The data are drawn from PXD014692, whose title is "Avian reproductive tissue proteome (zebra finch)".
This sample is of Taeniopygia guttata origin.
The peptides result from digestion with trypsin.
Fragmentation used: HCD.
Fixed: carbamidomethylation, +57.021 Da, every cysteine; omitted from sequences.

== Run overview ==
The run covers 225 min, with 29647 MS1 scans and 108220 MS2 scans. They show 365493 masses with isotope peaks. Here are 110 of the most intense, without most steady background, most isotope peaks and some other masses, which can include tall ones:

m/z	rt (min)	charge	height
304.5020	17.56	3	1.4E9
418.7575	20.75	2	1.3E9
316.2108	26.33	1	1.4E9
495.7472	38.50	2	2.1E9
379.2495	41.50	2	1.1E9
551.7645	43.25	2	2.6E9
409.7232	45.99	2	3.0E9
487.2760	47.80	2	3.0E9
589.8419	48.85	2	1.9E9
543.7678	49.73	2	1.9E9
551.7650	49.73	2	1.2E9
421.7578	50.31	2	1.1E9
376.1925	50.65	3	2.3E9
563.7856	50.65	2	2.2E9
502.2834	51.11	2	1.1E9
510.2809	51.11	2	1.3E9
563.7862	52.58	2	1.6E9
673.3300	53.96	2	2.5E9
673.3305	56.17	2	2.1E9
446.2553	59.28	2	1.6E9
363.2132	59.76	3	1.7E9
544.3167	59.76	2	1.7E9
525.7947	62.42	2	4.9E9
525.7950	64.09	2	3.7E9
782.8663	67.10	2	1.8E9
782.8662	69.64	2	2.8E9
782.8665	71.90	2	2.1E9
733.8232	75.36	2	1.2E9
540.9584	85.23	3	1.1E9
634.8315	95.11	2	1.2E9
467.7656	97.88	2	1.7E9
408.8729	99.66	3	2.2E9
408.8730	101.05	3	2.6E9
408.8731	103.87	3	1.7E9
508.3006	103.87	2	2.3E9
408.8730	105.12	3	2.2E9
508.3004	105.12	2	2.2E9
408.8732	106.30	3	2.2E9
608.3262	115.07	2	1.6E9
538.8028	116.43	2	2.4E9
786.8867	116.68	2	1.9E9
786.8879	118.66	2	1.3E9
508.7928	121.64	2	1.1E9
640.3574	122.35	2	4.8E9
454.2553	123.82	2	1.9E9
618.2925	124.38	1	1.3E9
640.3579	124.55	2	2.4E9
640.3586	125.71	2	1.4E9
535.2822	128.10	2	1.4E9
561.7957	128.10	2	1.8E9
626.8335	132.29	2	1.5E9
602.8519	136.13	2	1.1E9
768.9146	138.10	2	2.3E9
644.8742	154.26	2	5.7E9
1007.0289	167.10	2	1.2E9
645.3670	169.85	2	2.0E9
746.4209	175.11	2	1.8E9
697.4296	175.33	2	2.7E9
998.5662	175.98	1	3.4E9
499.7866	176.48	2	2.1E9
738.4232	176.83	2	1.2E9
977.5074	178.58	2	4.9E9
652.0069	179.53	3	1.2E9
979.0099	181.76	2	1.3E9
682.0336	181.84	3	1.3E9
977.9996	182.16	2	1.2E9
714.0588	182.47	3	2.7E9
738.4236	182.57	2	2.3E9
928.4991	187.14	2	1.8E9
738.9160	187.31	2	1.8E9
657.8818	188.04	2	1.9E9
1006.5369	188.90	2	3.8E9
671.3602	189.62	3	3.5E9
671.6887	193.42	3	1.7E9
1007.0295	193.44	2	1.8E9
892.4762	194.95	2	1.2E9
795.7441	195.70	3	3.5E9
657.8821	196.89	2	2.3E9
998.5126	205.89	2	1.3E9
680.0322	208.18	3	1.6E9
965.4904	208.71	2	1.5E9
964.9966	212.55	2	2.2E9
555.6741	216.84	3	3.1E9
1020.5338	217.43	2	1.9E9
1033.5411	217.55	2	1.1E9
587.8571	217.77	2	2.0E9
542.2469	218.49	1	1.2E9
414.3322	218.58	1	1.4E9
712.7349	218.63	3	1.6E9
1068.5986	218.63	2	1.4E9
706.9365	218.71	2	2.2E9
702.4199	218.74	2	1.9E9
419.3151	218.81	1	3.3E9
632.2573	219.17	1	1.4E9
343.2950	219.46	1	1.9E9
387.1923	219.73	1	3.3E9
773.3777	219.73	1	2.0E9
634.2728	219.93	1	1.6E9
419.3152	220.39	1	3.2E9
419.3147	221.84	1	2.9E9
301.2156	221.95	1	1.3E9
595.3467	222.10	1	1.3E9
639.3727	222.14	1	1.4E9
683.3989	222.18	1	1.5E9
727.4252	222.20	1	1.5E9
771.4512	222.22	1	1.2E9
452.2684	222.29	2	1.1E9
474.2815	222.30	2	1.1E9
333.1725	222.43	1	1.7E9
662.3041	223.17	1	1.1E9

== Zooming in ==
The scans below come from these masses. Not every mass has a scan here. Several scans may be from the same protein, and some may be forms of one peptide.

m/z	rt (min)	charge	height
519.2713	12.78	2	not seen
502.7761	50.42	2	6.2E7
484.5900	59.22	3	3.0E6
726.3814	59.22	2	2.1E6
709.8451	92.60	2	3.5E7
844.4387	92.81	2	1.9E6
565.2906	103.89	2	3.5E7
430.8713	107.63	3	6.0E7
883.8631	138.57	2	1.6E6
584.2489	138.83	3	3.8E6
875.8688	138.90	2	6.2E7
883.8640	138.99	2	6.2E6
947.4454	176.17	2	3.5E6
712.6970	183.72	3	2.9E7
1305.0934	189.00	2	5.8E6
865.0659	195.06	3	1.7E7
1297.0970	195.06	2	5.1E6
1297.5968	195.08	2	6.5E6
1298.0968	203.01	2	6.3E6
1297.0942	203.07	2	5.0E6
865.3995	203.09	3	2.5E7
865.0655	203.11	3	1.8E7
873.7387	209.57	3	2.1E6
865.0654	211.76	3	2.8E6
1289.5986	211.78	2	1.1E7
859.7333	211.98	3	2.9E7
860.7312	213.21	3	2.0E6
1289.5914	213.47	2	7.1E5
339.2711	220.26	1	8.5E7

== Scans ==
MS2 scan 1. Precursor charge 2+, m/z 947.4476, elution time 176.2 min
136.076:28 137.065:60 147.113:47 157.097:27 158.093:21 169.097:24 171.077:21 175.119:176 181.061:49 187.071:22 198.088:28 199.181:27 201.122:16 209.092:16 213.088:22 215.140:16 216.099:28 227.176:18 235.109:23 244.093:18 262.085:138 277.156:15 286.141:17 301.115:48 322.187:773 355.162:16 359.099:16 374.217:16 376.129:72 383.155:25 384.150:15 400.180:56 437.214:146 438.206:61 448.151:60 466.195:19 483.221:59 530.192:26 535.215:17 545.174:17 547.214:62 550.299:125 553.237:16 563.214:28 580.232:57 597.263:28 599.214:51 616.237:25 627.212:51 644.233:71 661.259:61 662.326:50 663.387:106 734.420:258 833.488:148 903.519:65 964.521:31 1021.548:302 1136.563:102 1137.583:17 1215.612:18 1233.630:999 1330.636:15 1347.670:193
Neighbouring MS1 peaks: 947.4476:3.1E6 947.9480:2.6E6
Top candidate: VGENM[Oxidation]NPDGMVALLDFR (prob. 0.99)
From: Tumor protein, translationally-controlled 1 (TPT1, A0A674GUS9)
Peak identities: 175.119 (y1); 322.187 (y2); 437.214 (y3); 550.299 (y4); 663.387 (y5); 734.420 (y6); 833.488 (y7); 964.521 (y8); 1021.548 (y9); 1233.630 (y11); 1347.670 (y12); 157.097 (b2); 286.141 (b3); 400.180 (b4); 547.214 (b5); 661.259 (b6); 158.093 (y1-17); 1215.612 (y11-18); 1330.636 (y12-17); 383.155 (b4-17); 483.221 (b5-64); 530.192 (b5-17); 597.263 (b6-64); 644.233 (b6-17); 187.071 (int GE); 199.181 (int LL-28); 213.088 (int PD); 216.099 (int EN-28); 227.176 (int LL); 244.093 (int EN); 262.085 (int NM[Oxidation]); 301.115 (int GEN); 376.129 (int NM[Oxidation]N); 384.150 (int NPDG); 448.151 (int GENM[Oxidation])

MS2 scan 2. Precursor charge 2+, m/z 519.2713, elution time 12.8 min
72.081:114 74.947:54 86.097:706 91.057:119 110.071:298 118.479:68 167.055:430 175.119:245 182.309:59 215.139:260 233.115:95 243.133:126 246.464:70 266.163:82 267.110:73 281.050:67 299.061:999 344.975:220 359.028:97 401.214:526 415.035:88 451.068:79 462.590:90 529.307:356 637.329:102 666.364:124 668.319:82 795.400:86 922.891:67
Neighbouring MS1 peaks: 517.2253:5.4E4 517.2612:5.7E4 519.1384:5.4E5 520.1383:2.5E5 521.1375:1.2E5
Top candidate: LEEHKPER (prob. 0.99)
From: Tumor protein, translationally-controlled 1 (TPT1, A0A674GUS9)
Peak identities: 175.119 (y1); 401.214 (y3); 529.307 (y4); 666.364 (y5); 795.400 (y6); 243.133 (b2); 637.329 (b5); 215.139 (a2); 267.110 (int EH); 86.097 (imm. L/I); 110.071 (imm. H)

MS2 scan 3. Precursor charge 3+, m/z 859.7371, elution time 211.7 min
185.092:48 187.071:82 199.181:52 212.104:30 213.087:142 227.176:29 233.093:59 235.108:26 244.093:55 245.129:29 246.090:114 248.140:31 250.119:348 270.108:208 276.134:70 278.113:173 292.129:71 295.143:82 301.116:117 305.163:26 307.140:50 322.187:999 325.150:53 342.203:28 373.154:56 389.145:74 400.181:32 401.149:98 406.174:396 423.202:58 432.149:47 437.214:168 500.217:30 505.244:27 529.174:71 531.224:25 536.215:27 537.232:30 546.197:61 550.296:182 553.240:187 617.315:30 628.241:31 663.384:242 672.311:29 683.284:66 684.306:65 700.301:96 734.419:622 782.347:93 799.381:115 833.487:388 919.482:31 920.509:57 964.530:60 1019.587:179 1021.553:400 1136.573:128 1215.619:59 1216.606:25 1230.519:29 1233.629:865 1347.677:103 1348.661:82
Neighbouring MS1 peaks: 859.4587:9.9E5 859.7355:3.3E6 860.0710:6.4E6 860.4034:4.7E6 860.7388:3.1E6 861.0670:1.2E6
Compared with scan 1, this peptide measures about 683.31 Da heavier. The peaks in common include that scan's y4, y5, y6, y7, y8, y9, y11 and y12. Moved by the same mass: scan 1's b5 to 1230.519 (b10 here).
Top candidate: NYQFFVGENMNPDGMVALLDFR (prob. 0.99)
From: Tumor protein, translationally-controlled 1 (TPT1, A0A674GUS9)
Peak identities: 322.187 (y2); 437.214 (y3); 550.296 (y4); 663.384 (y5); 734.419 (y6); 833.487 (y7); 964.530 (y8); 1021.553 (y9); 1136.573 (y10); 1233.629 (y11); 617.315 (y11^2); 1347.677 (y12); 278.113 (b2); 406.174 (b3); 553.240 (b4); 700.301 (b5); 799.381 (b6); 1230.519 (b10); 305.163 (y2-17); 1215.619 (y11-18); 1216.606 (y11-17); 389.145 (b3-17); 536.215 (b4-17); 683.284 (b5-17); 782.347 (b6-17); 250.119 (a2); 672.311 (a5); 185.092 (int PD-28); 187.071 (int GE); 199.181 (int LL-28); 212.104 (int NP); 213.087 (int PD); 227.176 (int LL); 244.093 (int EN); 246.090 (int NM); 248.140 (int QF-28); 270.108 (int PDG); 276.134 (int QF); 292.129 (int YQ); 295.143 (int FF); 301.116 (int GEN); 342.203 (int LLD); 400.181 (int VGEN); 401.149 (int PDGM); 423.202 (int QFF); 500.217 (int PDGMV)

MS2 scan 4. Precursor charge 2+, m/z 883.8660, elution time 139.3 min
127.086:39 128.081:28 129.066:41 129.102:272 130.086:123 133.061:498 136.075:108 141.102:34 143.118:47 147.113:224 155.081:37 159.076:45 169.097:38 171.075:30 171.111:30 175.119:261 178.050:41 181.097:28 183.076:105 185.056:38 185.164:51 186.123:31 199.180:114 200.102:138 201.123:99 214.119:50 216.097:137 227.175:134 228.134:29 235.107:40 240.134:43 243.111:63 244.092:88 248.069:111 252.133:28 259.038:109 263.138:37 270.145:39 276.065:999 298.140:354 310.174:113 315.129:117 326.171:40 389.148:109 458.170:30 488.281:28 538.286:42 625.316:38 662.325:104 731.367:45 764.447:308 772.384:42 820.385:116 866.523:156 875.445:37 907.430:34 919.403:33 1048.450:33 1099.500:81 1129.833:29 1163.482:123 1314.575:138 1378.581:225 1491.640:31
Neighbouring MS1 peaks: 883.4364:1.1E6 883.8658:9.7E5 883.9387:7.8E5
Top candidate: DCISQDEM[Oxidation]FSDIYK (prob. 0.99)
From: Tumor protein, translationally-controlled 1 (TPT1, A0A674GUS9)
Peak identities: 147.113 (y1); 310.174 (y2); 538.286 (y4); 625.316 (y5); 772.384 (y6); 1048.450 (y8); 1163.482 (y9); 1378.581 (y11); 1491.640 (y12); 276.065 (b2); 389.148 (b3); 129.102 (y1-18); 130.086 (y1-17); 1314.575 (y11-64); 458.170 (b4-18); 248.069 (a2); 136.075 (imm. Y)

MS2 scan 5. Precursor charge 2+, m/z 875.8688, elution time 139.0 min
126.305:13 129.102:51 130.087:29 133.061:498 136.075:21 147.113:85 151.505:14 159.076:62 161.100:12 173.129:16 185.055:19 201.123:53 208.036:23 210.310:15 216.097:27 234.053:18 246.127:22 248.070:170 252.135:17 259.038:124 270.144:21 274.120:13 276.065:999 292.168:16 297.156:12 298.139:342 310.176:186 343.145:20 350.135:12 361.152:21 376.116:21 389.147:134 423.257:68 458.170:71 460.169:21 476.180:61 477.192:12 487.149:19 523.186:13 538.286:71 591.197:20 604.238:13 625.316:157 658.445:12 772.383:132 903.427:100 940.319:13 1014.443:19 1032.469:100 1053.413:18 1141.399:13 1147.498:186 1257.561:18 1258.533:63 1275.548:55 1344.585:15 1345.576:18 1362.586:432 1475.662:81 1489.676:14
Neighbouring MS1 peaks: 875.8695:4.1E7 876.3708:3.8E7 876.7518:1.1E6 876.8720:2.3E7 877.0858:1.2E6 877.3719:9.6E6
Relative to scan 4, this peptide measures about 15.99 Da lighter. The peaks in common include that scan's b2, b3, y1, y2, y4, y5 and y6. Moved by the same mass: that scan's y8 to 1032.469, y9 to 1147.498, y11 to 1362.586, y12 to 1475.662.
Top candidate: DCISQDEMFSDIYK (prob. 0.99)
From: Tumor protein, translationally-controlled 1 (TPT1, A0A674GUS9)
Peak identities: 147.113 (y1); 310.176 (y2); 423.257 (y3); 538.286 (y4); 625.316 (y5); 772.383 (y6); 903.427 (y7); 1032.469 (y8); 1147.498 (y9); 1275.548 (y10); 1362.586 (y11); 1475.662 (y12); 276.065 (b2); 389.147 (b3); 476.180 (b4); 604.238 (b5); 129.102 (y1-18); 130.087 (y1-17); 1258.533 (y10-17); 1344.585 (y11-18); 1345.576 (y11-17); 458.170 (b4-18); 248.070 (a2); 361.152 (a3); 173.129 (int IS-28); 201.123 (int IS); 216.097 (int SQ); 246.127 (int CI-28); 274.120 (int CI); 350.135 (int FSD); 376.116 (int DEM); 460.169 (int SQDE); 523.186 (int DEMF); 136.075 (imm. Y)

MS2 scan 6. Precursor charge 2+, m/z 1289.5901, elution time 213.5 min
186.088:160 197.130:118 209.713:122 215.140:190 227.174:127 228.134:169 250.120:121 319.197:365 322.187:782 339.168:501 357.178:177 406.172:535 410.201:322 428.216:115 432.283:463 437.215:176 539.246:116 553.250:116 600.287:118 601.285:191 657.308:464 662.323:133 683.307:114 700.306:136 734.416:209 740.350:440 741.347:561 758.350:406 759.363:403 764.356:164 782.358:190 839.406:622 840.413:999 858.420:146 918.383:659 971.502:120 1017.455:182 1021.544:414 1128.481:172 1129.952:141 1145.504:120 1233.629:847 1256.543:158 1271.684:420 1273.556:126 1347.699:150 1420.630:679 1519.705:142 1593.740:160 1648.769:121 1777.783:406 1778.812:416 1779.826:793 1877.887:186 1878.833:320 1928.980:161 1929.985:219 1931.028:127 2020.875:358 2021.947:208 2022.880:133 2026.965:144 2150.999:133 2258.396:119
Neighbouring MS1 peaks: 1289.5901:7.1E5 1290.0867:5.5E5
Against scan 3, this peptide measures about 0.98 Da heavier. Recurring here: that scan's b3, b4, b5, y2, y3, y6, y9 and y11.
Top candidate: NYQFFVGENMN[Deamidated]PDGMVALLDFR (prob. 0.50) / NYQFFVGEN[Deamidated]MNPDGMVALLDFR (prob. 0.30) / NYQFFVGENMNPDGMVALLDFR selected as M+1 (prob. 0.05)
A deamidated peptide is hard to tell from a heavier isotope of the unmodified one.
From: Tumor protein, translationally-controlled 1 (TPT1, A0A674GUS9)
Peak identities (first sequence): 322.187 (y2); 437.215 (y3); 734.416 (y6); 1021.544 (y9); 1233.629 (y11); 740.350 (y13^2); 1593.740 (y14); 1779.826 (y16); 406.172 (b3); 553.250 (b4); 700.306 (b5); 782.358 (b6-17); 250.120 (a2)

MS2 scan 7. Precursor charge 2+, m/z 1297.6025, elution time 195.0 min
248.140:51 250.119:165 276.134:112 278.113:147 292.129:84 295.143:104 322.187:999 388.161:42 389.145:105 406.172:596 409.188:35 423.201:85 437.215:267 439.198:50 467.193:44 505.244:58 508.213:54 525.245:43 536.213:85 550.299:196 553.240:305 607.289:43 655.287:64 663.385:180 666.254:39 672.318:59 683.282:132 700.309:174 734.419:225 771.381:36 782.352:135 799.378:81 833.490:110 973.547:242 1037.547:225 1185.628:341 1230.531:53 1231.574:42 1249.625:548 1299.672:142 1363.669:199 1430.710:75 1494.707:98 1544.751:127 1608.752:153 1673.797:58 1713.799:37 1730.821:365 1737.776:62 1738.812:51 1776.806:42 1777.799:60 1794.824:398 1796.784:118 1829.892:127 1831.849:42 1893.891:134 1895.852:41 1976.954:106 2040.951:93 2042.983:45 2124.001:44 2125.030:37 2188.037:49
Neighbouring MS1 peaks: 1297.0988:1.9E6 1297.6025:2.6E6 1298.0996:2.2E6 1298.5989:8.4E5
Top candidate: NYQFFVGENMNPDGM[Oxidation]VALLDFR selected as M+1 (prob. 0.99)
From: Tumor protein, translationally-controlled 1 (TPT1, A0A674GUS9)
Peak identities: 322.187 (y2); 437.215 (y3); 550.299 (y4); 663.385 (y5); 734.419 (y6); 833.490 (y7); 1037.547 (y9); 1249.625 (y11); 1363.669 (y12); 1494.707 (y13); 1608.752 (y14); 1794.824 (y16); 1893.891 (y17); 2040.951 (y18); 2188.037 (y19); 278.113 (b2); 406.172 (b3); 553.240 (b4); 700.309 (b5); 799.378 (b6); 1230.531 (b10); 973.547 (y9-64); 1185.628 (y11-64); 1299.672 (y12-64); 1430.710 (y13-64); 1544.751 (y14-64); 1673.797 (y15-64); 1730.821 (y16-64); 1776.806 (y16-18); 1777.799 (y16-17); 1829.892 (y17-64); 1976.954 (y18-64); 388.161 (b3-18); 389.145 (b3-17); 536.213 (b4-17); 683.282 (b5-17); 782.352 (b6-17); 250.119 (a2); 525.245 (a4); 672.318 (a5); 771.381 (a6); 248.140 (int QF-28); 276.134 (int QF); 292.129 (int YQ); 295.143 (int FF); 423.201 (int QFF); 439.198 (int YQF)

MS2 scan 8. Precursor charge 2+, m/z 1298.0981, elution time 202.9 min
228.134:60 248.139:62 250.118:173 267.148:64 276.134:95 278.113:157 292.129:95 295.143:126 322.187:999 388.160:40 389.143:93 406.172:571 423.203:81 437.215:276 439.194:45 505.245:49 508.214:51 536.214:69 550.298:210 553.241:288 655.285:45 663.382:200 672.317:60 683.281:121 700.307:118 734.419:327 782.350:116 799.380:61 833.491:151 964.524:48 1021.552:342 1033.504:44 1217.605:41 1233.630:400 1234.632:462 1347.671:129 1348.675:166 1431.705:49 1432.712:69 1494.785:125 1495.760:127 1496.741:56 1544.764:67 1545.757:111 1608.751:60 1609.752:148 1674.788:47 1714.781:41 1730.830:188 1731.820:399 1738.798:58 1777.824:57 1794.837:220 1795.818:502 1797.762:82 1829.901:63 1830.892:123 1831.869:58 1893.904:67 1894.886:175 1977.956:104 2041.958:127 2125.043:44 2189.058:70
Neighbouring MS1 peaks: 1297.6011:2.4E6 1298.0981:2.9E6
Top candidate: NYQFFVGEN[Deamidated]M[Oxidation]NPDGMVALLDFR selected as M+1 (prob. 0.55) / NYQFFVGENM[Oxidation]N[Deamidated]PDGMVALLDFR selected as M+1 (prob. 0.25) / NYQFFVGENM[Oxidation]NPDGMVALLDFR selected as M+2 (prob. 0.10)
A deamidated peptide is hard to tell from a heavier isotope of the unmodified one.
From: Tumor protein, translationally-controlled 1 (TPT1, A0A674GUS9)
Peak identities (first sequence): 322.187 (y2); 437.215 (y3); 550.298 (y4); 663.382 (y5); 734.419 (y6); 833.491 (y7); 964.524 (y8); 1021.552 (y9); 1233.630 (y11); 1347.671 (y12); 1609.752 (y14); 1795.818 (y16); 1894.886 (y17); 2041.958 (y18); 278.113 (b2); 406.172 (b3); 553.241 (b4); 700.307 (b5); 799.380 (b6); 1674.788 (y15-64); 388.160 (b3-18); 389.143 (b3-17); 536.214 (b4-17); 683.281 (b5-17); 782.350 (b6-17); 250.118 (a2); 672.317 (a5); 248.139 (int QF-28); 267.148 (int FF-28); 276.134 (int QF); 292.129 (int YQ); 295.143 (int FF); 423.203 (int QFF); 1234.632 (y11+i); 1348.675 (y12+i)

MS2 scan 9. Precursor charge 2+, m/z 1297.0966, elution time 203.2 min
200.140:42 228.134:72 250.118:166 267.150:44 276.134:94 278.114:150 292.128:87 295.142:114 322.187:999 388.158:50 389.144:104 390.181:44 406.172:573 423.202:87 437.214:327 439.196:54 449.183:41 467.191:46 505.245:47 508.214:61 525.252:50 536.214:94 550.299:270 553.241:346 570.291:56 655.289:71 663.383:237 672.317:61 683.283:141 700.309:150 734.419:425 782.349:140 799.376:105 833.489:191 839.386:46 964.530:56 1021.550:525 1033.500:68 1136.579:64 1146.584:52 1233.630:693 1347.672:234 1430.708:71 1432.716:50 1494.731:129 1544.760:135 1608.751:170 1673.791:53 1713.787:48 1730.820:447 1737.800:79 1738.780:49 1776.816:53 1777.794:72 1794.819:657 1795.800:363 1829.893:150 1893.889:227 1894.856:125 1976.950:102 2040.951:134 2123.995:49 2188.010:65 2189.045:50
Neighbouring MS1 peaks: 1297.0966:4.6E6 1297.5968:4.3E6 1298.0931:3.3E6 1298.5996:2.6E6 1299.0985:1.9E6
Against scan 3, the neutral mass is about 15.99 Da heavier. Recurring here: that scan's y5, y6, y7, y8, y9, y10, y11 and y12.
Top candidate: NYQFFVGENM[Oxidation]NPDGMVALLDFR (prob. 0.99)
From: Tumor protein, translationally-controlled 1 (TPT1, A0A674GUS9)
Peak identities: 322.187 (y2); 437.214 (y3); 550.299 (y4); 663.383 (y5); 734.419 (y6); 833.489 (y7); 964.530 (y8); 1021.550 (y9); 1136.579 (y10); 1233.630 (y11); 1347.672 (y12); 1608.751 (y14); 1737.800 (y15); 1794.819 (y16); 1893.889 (y17); 2040.951 (y18); 2188.010 (y19); 278.114 (b2); 406.172 (b3); 553.241 (b4); 700.309 (b5); 799.376 (b6); 1430.708 (y13-64); 1544.760 (y14-64); 1673.791 (y15-64); 1730.820 (y16-64); 1776.816 (y16-18); 1777.794 (y16-17); 1829.893 (y17-64); 1976.950 (y18-64); 388.158 (b3-18); 389.144 (b3-17); 536.214 (b4-17); 683.283 (b5-17); 782.349 (b6-17); 250.118 (a2); 672.317 (a5); 267.150 (int FF-28); 276.134 (int QF); 292.128 (int YQ); 295.142 (int FF); 423.202 (int QFF); 439.196 (int YQF)

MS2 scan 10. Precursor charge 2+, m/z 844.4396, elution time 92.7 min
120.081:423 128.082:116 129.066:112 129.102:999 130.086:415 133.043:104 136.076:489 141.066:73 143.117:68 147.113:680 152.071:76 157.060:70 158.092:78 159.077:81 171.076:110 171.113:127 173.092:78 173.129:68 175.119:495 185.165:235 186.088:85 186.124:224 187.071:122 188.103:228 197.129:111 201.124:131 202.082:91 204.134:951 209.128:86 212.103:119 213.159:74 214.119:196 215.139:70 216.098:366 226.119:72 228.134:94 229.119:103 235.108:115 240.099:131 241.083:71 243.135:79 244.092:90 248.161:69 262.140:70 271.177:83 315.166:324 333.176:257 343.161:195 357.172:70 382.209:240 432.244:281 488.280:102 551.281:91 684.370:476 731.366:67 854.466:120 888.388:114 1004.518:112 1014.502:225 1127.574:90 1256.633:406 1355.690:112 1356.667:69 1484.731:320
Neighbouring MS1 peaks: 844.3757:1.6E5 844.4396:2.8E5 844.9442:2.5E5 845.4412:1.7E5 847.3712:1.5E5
Top candidate: IREVADGLCLEVEGK (prob. 0.98)
From: Tumor protein, translationally-controlled 1 (TPT1, A0A674GUS9)
Peak identities: 147.113 (y1); 204.134 (y2); 333.176 (y3); 432.244 (y4); 1004.518 (y9); 684.370 (b6); 854.466 (b8); 1014.502 (b9); 1127.574 (b10); 1256.633 (b11); 1355.690 (b12); 1484.731 (b13); 129.102 (y1-18); 130.086 (y1-17); 186.124 (y2-18); 315.166 (y3-18); 382.209 (b3-17); 143.117 (int VA-28); 159.077 (int AD-28); 171.113 (int VA); 187.071 (int AD); 201.124 (int EV-28); 215.139 (int LE-28); 229.119 (int EV); 243.135 (int LE); 244.092 (int ADG); 343.161 (int VADG); 133.043 (imm. C(cam))

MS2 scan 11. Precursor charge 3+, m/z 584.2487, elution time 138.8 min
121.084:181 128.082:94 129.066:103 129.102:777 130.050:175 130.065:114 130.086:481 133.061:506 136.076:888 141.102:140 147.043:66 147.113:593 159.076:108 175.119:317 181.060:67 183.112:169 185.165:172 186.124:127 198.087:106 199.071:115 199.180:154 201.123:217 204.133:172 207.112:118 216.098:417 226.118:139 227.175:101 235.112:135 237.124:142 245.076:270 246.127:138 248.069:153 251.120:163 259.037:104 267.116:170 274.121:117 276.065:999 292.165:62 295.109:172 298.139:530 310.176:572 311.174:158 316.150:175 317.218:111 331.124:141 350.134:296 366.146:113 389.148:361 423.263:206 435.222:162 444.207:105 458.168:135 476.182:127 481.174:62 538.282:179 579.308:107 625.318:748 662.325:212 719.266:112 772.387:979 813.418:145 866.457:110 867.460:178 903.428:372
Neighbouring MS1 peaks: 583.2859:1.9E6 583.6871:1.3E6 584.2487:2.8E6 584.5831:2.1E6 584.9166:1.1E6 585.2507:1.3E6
Same neutral mass as scan 5, in a different charge state and at about the same time. The peaks in common include scan 5's b4, y1, y2, y3, y4, y5, y6 and y7.
Top candidate: DCISQDEMFSDIYK (prob. 0.99)
From: Tumor protein, translationally-controlled 1 (TPT1, A0A674GUS9)
Peak identities: 147.113 (y1); 310.176 (y2); 423.263 (y3); 538.282 (y4); 625.318 (y5); 772.387 (y6); 903.428 (y7); 276.065 (b2); 389.148 (b3); 476.182 (b4); 719.266 (b6); 129.102 (y1-18); 130.086 (y1-17); 292.165 (y2-18); 458.168 (b4-18); 248.069 (a2); 183.112 (int IS-18); 198.087 (int SQ-18); 201.123 (int IS); 216.098 (int SQ); 245.076 (int DE); 246.127 (int CI-28); 274.121 (int CI); 298.139 (int SDI-18); 316.150 (int SDI); 331.124 (int SQD); 350.134 (int FSD); 366.146 (int MFS); 444.207 (int ISQD); 481.174 (int MFSD); 136.076 (imm. Y)

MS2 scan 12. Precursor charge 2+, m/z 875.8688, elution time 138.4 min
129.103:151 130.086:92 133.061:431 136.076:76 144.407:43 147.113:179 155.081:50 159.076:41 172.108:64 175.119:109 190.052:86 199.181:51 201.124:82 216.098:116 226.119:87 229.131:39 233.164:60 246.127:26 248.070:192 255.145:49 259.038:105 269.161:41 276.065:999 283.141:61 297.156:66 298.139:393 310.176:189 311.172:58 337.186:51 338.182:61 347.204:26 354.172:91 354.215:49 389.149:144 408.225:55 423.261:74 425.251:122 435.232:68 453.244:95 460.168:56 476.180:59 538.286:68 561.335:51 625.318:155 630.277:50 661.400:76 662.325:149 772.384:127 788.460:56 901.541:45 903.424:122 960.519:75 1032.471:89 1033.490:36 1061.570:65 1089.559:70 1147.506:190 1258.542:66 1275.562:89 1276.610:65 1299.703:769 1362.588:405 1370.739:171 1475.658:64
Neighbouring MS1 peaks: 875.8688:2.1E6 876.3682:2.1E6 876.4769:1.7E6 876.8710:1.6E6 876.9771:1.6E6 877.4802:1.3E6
Same precursor as scan 5. The peaks in common include scan 5's y5, y6, y7, y8, y9, y10, y11 and y12.
Top candidate: DCISQDEMFSDIYK (prob. 0.99)
From: Tumor protein, translationally-controlled 1 (TPT1, A0A674GUS9)
Peak identities: 147.113 (y1); 310.176 (y2); 423.261 (y3); 538.286 (y4); 625.318 (y5); 772.384 (y6); 903.424 (y7); 1032.471 (y8); 1147.506 (y9); 1275.562 (y10); 1362.588 (y11); 1475.658 (y12); 276.065 (b2); 389.149 (b3); 476.180 (b4); 129.103 (y1-18); 130.086 (y1-17); 1258.542 (y10-17); 248.070 (a2); 201.124 (int IS); 216.098 (int SQ); 460.168 (int SQDE); 136.076 (imm. Y)

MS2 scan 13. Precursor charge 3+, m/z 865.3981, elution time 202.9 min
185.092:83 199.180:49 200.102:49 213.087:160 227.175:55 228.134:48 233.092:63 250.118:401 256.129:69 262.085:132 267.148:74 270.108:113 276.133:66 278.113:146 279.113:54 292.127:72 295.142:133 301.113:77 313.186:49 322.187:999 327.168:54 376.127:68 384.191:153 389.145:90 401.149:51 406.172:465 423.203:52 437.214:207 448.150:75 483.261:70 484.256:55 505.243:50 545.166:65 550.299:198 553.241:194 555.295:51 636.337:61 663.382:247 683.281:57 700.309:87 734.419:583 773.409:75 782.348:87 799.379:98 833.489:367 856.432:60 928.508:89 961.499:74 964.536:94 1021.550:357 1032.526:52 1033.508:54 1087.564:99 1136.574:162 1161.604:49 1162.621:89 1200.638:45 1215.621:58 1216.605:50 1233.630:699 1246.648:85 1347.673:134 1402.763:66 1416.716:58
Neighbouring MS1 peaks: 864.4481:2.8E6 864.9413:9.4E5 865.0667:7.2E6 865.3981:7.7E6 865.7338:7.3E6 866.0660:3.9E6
Top candidate: NYQFFVGENM[Oxidation]NPDGMVALLDFR selected as M+1 (prob. 0.80) / NYQFFVGEN[Deamidated]M[Oxidation]NPDGMVALLDFR (prob. 0.15)
A deamidated peptide is hard to tell from a heavier isotope of the unmodified one.
From: Tumor protein, translationally-controlled 1 (TPT1, A0A674GUS9)
Peak identities (first sequence): 322.187 (y2); 437.214 (y3); 550.299 (y4); 663.382 (y5); 734.419 (y6); 833.489 (y7); 964.536 (y8); 1021.550 (y9); 1136.574 (y10); 1233.630 (y11); 1347.673 (y12); 278.113 (b2); 406.172 (b3); 553.241 (b4); 700.309 (b5); 799.379 (b6); 1215.621 (y11-18); 1216.605 (y11-17); 389.145 (b3-17); 683.281 (b5-17); 782.348 (b6-17); 250.118 (a2); 185.092 (int PD-28); 199.180 (int LL-28); 213.087 (int PD); 227.175 (int LL); 262.085 (int NM[Oxidation]); 267.148 (int FF-28); 270.108 (int PDG); 276.133 (int QF); 292.127 (int YQ); 295.142 (int FF); 301.113 (int GEN); 376.127 (int NM[Oxidation]N); 401.149 (int PDGM); 423.203 (int QFF); 448.150 (int GENM[Oxidation])

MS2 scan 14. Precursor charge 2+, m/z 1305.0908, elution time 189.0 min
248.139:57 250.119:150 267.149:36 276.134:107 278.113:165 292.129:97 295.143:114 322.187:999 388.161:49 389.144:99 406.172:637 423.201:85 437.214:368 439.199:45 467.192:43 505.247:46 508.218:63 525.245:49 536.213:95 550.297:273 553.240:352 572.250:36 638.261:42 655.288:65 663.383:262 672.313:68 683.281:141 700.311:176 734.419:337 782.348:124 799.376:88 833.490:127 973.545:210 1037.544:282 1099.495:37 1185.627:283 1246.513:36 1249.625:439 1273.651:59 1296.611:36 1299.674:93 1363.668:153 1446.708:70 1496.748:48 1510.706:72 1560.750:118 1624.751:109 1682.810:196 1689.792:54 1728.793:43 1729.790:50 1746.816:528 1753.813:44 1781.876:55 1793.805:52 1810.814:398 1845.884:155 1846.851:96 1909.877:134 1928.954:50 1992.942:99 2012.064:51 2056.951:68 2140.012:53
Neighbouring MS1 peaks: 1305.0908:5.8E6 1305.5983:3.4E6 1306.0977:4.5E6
Against scan 9, this peptide measures about 15.99 Da heavier. Recurring here: scan 9's b5, b6, y2, y3, y4, y5, y6 and y7. Moved by the same mass: that scan's y9 to 1037.544, y11 to 1249.625, y12 to 1363.668, y14 to 1624.751, y16 to 1810.814.
Top candidate: NYQFFVGENM[Oxidation]NPDGM[Oxidation]VALLDFR (prob. 0.99)
From: Tumor protein, translationally-controlled 1 (TPT1, A0A674GUS9)
Peak identities: 322.187 (y2); 437.214 (y3); 550.297 (y4); 663.383 (y5); 734.419 (y6); 833.490 (y7); 1037.544 (y9); 1249.625 (y11); 1363.668 (y12); 1510.706 (y13); 1624.751 (y14); 1810.814 (y16); 1909.877 (y17); 2056.951 (y18); 278.113 (b2); 406.172 (b3); 553.240 (b4); 700.311 (b5); 799.376 (b6); 1099.495 (b9); 1246.513 (b10); 973.545 (y9-64); 1185.627 (y11-64); 1299.674 (y12-64); 1446.708 (y13-64); 1560.750 (y14-64); 1689.792 (y15-64); 1746.816 (y16-64); 1845.884 (y17-64); 1992.942 (y18-64); 2140.012 (y19-64); 388.161 (b3-18); 389.144 (b3-17); 536.213 (b4-17); 683.281 (b5-17); 782.348 (b6-17); 250.119 (a2); 525.245 (a4); 672.313 (a5); 248.139 (int QF-28); 267.149 (int FF-28); 276.134 (int QF); 292.129 (int YQ); 295.143 (int FF); 423.201 (int QFF); 439.199 (int YQF)

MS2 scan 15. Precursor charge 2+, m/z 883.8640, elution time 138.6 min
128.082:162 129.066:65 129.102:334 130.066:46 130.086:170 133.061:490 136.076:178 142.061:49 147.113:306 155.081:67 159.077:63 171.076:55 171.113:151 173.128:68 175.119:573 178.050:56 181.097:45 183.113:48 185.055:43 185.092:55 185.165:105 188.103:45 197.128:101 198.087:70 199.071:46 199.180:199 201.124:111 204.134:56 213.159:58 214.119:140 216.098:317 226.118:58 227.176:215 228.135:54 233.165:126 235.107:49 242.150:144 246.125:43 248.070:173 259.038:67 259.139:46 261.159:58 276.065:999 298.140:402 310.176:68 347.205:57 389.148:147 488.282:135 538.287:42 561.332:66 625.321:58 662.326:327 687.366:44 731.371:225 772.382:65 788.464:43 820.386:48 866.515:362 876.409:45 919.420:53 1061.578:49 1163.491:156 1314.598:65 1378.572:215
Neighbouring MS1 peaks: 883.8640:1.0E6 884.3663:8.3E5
The same precursor as scan 4. Shared peaks include that scan's b3, y1, y2, y4, y5, y6, y9 and y11.
Top candidate: DCISQDEM[Oxidation]FSDIYK (prob. 0.99)
From: Tumor protein, translationally-controlled 1 (TPT1, A0A674GUS9)
Peak identities: 147.113 (y1); 310.176 (y2); 538.287 (y4); 625.321 (y5); 772.382 (y6); 919.420 (y7); 1163.491 (y9); 1378.572 (y11); 276.065 (b2); 389.148 (b3); 129.102 (y1-18); 130.086 (y1-17); 248.070 (a2); 136.076 (imm. Y)

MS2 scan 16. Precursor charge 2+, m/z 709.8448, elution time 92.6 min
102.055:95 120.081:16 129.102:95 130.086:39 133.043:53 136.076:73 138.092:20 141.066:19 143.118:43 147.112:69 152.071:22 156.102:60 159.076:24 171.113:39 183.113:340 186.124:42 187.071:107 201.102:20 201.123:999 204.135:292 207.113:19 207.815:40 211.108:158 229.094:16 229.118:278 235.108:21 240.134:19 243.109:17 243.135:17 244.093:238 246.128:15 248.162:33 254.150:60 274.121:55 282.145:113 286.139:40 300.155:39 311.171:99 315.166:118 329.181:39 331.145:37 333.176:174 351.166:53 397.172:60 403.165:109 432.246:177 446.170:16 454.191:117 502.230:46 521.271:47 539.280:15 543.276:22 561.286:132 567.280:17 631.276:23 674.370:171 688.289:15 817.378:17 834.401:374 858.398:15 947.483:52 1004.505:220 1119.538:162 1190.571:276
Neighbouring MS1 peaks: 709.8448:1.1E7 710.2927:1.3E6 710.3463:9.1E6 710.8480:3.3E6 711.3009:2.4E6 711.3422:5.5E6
Compared with scan 10, the neutral mass is about 269.19 Da lighter. The peaks in common include scan 10's y1, y2, y3, y4 and y9. Moved by the same mass: that scan's b10 to 858.398 (b8 here).
Top candidate: EVADGLCLEVEGK (prob. 0.99)
From: Tumor protein, translationally-controlled 1 (TPT1, A0A674GUS9)
Peak identities: 147.112 (y1); 204.135 (y2); 333.176 (y3); 432.246 (y4); 561.286 (y5); 674.370 (y6); 834.401 (y7); 947.483 (y8); 1004.505 (y9); 1119.538 (y10); 1190.571 (y11); 229.118 (b2); 300.155 (b3); 858.398 (b8); 129.102 (y1-18); 130.086 (y1-17); 186.124 (y2-18); 315.166 (y3-18); 543.276 (y5-18); 817.378 (y7-17); 211.108 (b2-18); 282.145 (b3-18); 397.172 (b4-18); 454.191 (b5-18); 567.280 (b6-18); 102.055 (a1); 201.123 (a2); 143.118 (int VA-28); 159.076 (int AD-28); 171.113 (int VA); 187.071 (int AD); 243.135 (int LE); 244.093 (int ADG); 246.128 (int LC-28); 274.121 (int LC); 286.139 (int VAD); 331.145 (int GLC); 403.165 (int CLE); 446.170 (int DGLC); 502.230 (int CLEV); 133.043 (imm. C(cam))

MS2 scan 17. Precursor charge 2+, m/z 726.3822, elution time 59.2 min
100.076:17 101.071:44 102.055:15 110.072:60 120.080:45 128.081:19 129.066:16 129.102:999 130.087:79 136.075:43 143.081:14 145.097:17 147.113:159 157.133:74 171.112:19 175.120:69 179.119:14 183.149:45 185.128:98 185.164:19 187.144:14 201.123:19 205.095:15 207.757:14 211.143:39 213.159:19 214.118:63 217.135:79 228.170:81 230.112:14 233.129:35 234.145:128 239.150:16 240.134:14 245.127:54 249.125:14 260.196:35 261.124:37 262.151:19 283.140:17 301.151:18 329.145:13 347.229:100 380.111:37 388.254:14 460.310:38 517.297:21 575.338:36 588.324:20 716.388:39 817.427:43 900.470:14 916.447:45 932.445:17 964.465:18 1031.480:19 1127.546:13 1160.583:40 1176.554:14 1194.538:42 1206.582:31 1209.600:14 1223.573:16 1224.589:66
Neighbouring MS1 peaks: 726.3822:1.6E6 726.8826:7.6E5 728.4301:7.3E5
Top candidate: VKPFM[Dioxidation]TGAAEQIK (prob. 0.90)
From: Tumor protein, translationally-controlled 1 (TPT1, A0A674GUS9)
Peak identities: 147.113 (y1); 260.196 (y2); 388.254 (y3); 517.297 (y4); 716.388 (y7); 1127.546 (y10); 1224.589 (y11); 228.170 (b2); 129.102 (y1-18); 130.087 (y1-17); 1206.582 (y11-18); 211.143 (b2-17); 230.112 (int TGA); 301.151 (int TGAA); 329.145 (int AEQ); 101.071 (imm. Q); 102.055 (imm. E); 120.080 (imm. F)

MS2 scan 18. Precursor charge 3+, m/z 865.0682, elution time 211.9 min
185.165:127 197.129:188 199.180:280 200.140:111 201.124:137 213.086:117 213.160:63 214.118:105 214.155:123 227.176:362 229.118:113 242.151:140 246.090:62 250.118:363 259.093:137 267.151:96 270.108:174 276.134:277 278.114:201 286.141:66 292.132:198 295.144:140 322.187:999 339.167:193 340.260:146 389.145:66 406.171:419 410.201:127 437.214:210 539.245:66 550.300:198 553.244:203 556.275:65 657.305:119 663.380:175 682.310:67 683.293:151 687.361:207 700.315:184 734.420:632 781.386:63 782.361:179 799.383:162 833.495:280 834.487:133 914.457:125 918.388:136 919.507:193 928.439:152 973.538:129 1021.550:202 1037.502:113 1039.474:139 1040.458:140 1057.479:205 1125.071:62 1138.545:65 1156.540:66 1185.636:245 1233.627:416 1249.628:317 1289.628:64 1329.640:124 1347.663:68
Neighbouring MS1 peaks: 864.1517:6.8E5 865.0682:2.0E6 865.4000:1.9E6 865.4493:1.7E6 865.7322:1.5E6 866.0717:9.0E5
The same neutral mass as scan 9, at another charge, but 9 min later. The peaks in common include scan 9's y3, y4, y5, y6, y7, y9, y11 and y12.
Top candidate: NYQFFVGENM[Oxidation]NPDGMVALLDFR (prob. 0.99)
From: Tumor protein, translationally-controlled 1 (TPT1, A0A674GUS9)
Peak identities: 322.187 (y2); 437.214 (y3); 550.300 (y4); 663.380 (y5); 734.420 (y6); 833.495 (y7); 1021.550 (y9); 1233.627 (y11); 1347.663 (y12); 278.114 (b2); 406.171 (b3); 553.244 (b4); 700.315 (b5); 799.383 (b6); 1329.640 (y12-18); 389.145 (b3-17); 682.310 (b5-18); 683.293 (b5-17); 782.361 (b6-17); 250.118 (a2); 199.180 (int LL-28); 201.124 (int LD-28); 213.086 (int PD); 227.176 (int LL); 229.118 (int LD); 267.151 (int FF-28); 270.108 (int PDG); 276.134 (int QF); 286.141 (int VGE); 292.132 (int YQ); 295.144 (int FF)

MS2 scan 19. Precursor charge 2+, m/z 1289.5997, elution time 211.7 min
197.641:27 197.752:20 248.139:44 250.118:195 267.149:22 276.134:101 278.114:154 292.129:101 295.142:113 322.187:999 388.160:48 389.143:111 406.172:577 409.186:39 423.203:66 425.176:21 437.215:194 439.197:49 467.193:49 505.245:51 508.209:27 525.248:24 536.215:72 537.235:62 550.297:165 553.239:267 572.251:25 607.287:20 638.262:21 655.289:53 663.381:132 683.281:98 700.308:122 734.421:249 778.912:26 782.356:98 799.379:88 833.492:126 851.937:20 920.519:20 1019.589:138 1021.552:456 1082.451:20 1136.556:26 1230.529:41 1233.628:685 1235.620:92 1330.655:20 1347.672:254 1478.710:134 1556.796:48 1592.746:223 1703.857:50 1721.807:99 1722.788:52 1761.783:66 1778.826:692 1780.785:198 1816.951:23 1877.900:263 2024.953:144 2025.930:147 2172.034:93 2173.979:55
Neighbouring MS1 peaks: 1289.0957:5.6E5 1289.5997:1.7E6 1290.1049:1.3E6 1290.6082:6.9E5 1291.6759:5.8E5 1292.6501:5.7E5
Top candidate: NYQFFVGENMNPDGMVALLDFR selected as M+1 (prob. 0.99)
From: Tumor protein, translationally-controlled 1 (TPT1, A0A674GUS9)
Peak identities: 322.187 (y2); 437.215 (y3); 550.297 (y4); 663.381 (y5); 734.421 (y6); 833.492 (y7); 1021.552 (y9); 1233.628 (y11); 1347.672 (y12); 1478.710 (y13); 1592.746 (y14); 1721.807 (y15); 1778.826 (y16); 1877.900 (y17); 2024.953 (y18); 2172.034 (y19); 278.114 (b2); 406.172 (b3); 553.239 (b4); 700.308 (b5); 799.379 (b6); 1230.529 (b10); 1330.655 (y12-17); 1761.783 (y16-17); 388.160 (b3-18); 389.143 (b3-17); 536.215 (b4-17); 683.281 (b5-17); 782.356 (b6-17); 1082.451 (b9-17); 250.118 (a2); 525.248 (a4); 248.139 (int QF-28); 267.149 (int FF-28); 276.134 (int QF); 292.129 (int YQ); 295.142 (int FF); 423.203 (int QFF); 439.197 (int YQF)

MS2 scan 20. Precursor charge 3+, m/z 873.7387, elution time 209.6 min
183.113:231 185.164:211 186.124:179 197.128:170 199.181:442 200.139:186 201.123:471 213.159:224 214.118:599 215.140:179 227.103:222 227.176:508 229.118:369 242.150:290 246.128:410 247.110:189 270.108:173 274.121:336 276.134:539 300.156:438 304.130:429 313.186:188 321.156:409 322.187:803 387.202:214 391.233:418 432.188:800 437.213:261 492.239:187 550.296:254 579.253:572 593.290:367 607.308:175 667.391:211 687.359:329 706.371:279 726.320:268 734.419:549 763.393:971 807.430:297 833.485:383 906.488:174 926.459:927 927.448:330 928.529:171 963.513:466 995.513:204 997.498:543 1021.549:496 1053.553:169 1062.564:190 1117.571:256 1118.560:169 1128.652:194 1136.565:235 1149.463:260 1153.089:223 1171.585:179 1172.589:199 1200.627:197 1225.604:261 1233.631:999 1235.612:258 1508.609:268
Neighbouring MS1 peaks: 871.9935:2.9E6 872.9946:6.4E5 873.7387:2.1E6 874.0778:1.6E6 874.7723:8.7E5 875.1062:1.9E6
Compared with scan 14, this peptide measures about 10.03 Da heavier. Shared peaks include scan 14's y2, y3, y4, y6 and y7.
Top candidate: [Delta:H(2)C(2)]-NYQFFVGENM[Oxidation]NPDGMVALLDFR (prob. 0.90)
From: Tumor protein, translationally-controlled 1 (TPT1, A0A674GUS9)
Peak identities: 322.187 (y2); 437.213 (y3); 550.296 (y4); 734.419 (y6); 833.485 (y7); 1021.549 (y9); 1136.565 (y10); 1233.631 (y11); 304.130 (b2); 432.188 (b3); 579.253 (b4); 726.320 (b5); 1118.560 (y10-18); 276.134 (a2); 270.108 (int PDG)

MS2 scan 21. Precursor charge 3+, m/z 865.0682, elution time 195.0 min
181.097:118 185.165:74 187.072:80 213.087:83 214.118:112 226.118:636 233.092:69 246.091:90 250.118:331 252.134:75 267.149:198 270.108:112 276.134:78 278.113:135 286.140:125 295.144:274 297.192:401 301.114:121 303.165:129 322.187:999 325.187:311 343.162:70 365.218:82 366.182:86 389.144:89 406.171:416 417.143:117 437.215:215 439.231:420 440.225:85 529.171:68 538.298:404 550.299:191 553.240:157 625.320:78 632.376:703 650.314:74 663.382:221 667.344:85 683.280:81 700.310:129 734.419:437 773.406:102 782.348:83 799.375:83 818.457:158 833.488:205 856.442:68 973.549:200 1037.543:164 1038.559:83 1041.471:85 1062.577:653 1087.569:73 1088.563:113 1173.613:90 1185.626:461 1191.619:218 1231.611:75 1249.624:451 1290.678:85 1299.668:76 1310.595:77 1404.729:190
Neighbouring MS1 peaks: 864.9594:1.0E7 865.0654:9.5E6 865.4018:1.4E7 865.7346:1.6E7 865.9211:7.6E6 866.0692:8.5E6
The same precursor as scan 18, but 17 min earlier. A modification may sit on another residue here, which would move the fragments between the two sites. Recurring here: that scan's b5, b6, y2, y3, y4, y5, y6 and y7.
Top candidate: NYQFFVGENMNPDGM[Oxidation]VALLDFR (prob. 0.99)
From: Tumor protein, translationally-controlled 1 (TPT1, A0A674GUS9)
Peak identities: 322.187 (y2); 437.215 (y3); 550.299 (y4); 663.382 (y5); 734.419 (y6); 833.488 (y7); 1037.543 (y9); 1249.624 (y11); 625.320 (y11^2); 278.113 (b2); 406.171 (b3); 553.240 (b4); 700.310 (b5); 799.375 (b6); 973.549 (y9-64); 1185.626 (y11-64); 1231.611 (y11-18); 1299.668 (y12-64); 389.144 (b3-17); 683.280 (b5-17); 782.348 (b6-17); 250.118 (a2); 270.108 (int PDG); 286.140 (int VGE); 301.114 (int GEN); 417.143 (int PDGM[Oxidation])

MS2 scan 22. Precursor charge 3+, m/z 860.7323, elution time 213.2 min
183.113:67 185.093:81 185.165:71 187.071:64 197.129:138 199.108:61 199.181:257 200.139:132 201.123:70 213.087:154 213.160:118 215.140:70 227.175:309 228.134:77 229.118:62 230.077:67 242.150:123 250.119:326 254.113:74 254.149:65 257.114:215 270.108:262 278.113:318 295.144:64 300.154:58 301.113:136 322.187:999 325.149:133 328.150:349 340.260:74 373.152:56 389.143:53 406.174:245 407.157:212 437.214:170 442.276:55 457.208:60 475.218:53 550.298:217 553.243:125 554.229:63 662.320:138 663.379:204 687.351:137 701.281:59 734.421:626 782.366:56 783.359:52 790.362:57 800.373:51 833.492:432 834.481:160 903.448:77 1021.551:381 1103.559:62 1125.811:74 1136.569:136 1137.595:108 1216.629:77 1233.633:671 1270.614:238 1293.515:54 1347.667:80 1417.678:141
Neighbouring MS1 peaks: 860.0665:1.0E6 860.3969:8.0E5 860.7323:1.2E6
Top candidate: NYQ[Deamidated]FFVGENMNPDGMVALLDFR selected as M+2 (prob. 0.55) / NYQFFVGEN[Deamidated]MNPDGMVALLDFR selected as M+2 (prob. 0.15) / N[Deamidated]YQFFVGENMNPDGMVALLDFR selected as M+2 (prob. 0.10)
From: Tumor protein, translationally-controlled 1 (TPT1, A0A674GUS9)
Peak identities (first sequence): 322.187 (y2); 437.214 (y3); 550.298 (y4); 663.379 (y5); 734.421 (y6); 833.492 (y7); 1021.551 (y9); 1136.569 (y10); 1233.633 (y11); 1347.667 (y12); 278.113 (b2); 407.157 (b3); 554.229 (b4); 701.281 (b5); 800.373 (b6); 389.143 (b3-18); 250.119 (a2); 185.093 (int PD-28); 187.071 (int GE); 199.181 (int LL-28); 201.123 (int LD-28); 213.087 (int PD); 227.175 (int LL); 229.118 (int LD); 270.108 (int PDG); 295.144 (int FF); 301.113 (int GEN)

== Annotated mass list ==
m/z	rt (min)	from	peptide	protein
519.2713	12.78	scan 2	LEEHKPER	TPT1
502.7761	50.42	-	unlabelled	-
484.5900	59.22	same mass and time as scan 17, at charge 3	VKPFM[Dioxidation]TGAAEQIK	TPT1
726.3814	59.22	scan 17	VKPFM[Dioxidation]TGAAEQIK	TPT1
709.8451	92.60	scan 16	EVADGLCLEVEGK	TPT1
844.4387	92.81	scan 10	IREVADGLCLEVEGK	TPT1
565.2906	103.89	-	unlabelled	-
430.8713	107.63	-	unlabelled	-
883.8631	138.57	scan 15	DCISQDEM[Oxidation]FSDIYK	TPT1
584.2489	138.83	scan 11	DCISQDEMFSDIYK	TPT1
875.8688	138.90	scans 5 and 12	DCISQDEMFSDIYK	TPT1
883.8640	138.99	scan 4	DCISQDEM[Oxidation]FSDIYK	TPT1
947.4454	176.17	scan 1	VGENM[Oxidation]NPDGMVALLDFR	TPT1
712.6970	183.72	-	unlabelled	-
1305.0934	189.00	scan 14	NYQFFVGENM[Oxidation]NPDGM[Oxidation]VALLDFR	TPT1
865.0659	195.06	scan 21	NYQFFVGENMNPDGM[Oxidation]VALLDFR	TPT1
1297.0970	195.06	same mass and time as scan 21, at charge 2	NYQFFVGENMNPDGM[Oxidation]VALLDFR	TPT1
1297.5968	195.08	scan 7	NYQFFVGENMNPDGM[Oxidation]VALLDFR selected as M+1	TPT1
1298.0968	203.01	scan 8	NYQFFVGEN[Deamidated]M[Oxidation]NPDGMVALLDFR selected as M+1 (uncertain)	TPT1
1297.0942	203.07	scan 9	NYQFFVGENM[Oxidation]NPDGMVALLDFR	TPT1
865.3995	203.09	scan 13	NYQFFVGENM[Oxidation]NPDGMVALLDFR selected as M+1 (uncertain)	TPT1
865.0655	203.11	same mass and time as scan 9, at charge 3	NYQFFVGENM[Oxidation]NPDGMVALLDFR	TPT1
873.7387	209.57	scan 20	[Delta:H(2)C(2)]-NYQFFVGENM[Oxidation]NPDGMVALLDFR	TPT1
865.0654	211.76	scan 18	NYQFFVGENM[Oxidation]NPDGMVALLDFR	TPT1
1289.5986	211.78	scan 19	NYQFFVGENMNPDGMVALLDFR selected as M+1	TPT1
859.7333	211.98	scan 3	NYQFFVGENMNPDGMVALLDFR	TPT1
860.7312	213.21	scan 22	NYQ[Deamidated]FFVGENMNPDGMVALLDFR selected as M+2 (uncertain)	TPT1
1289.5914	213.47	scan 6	NYQFFVGENMN[Deamidated]PDGMVALLDFR (uncertain)	TPT1
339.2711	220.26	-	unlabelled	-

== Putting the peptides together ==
- Scans 1, 2, 3, 4, 5, 6, 7, 8, 9, 10, 11, 12, 13, 14, 15, 16, 17, 18, 19, 20, 21 and 22: 7 peptides of Tumor protein, translationally-controlled 1 (TPT1, A0A674GUS9). These scans cover residues 6-34, 99-119 and 127-148 of its 196 residues.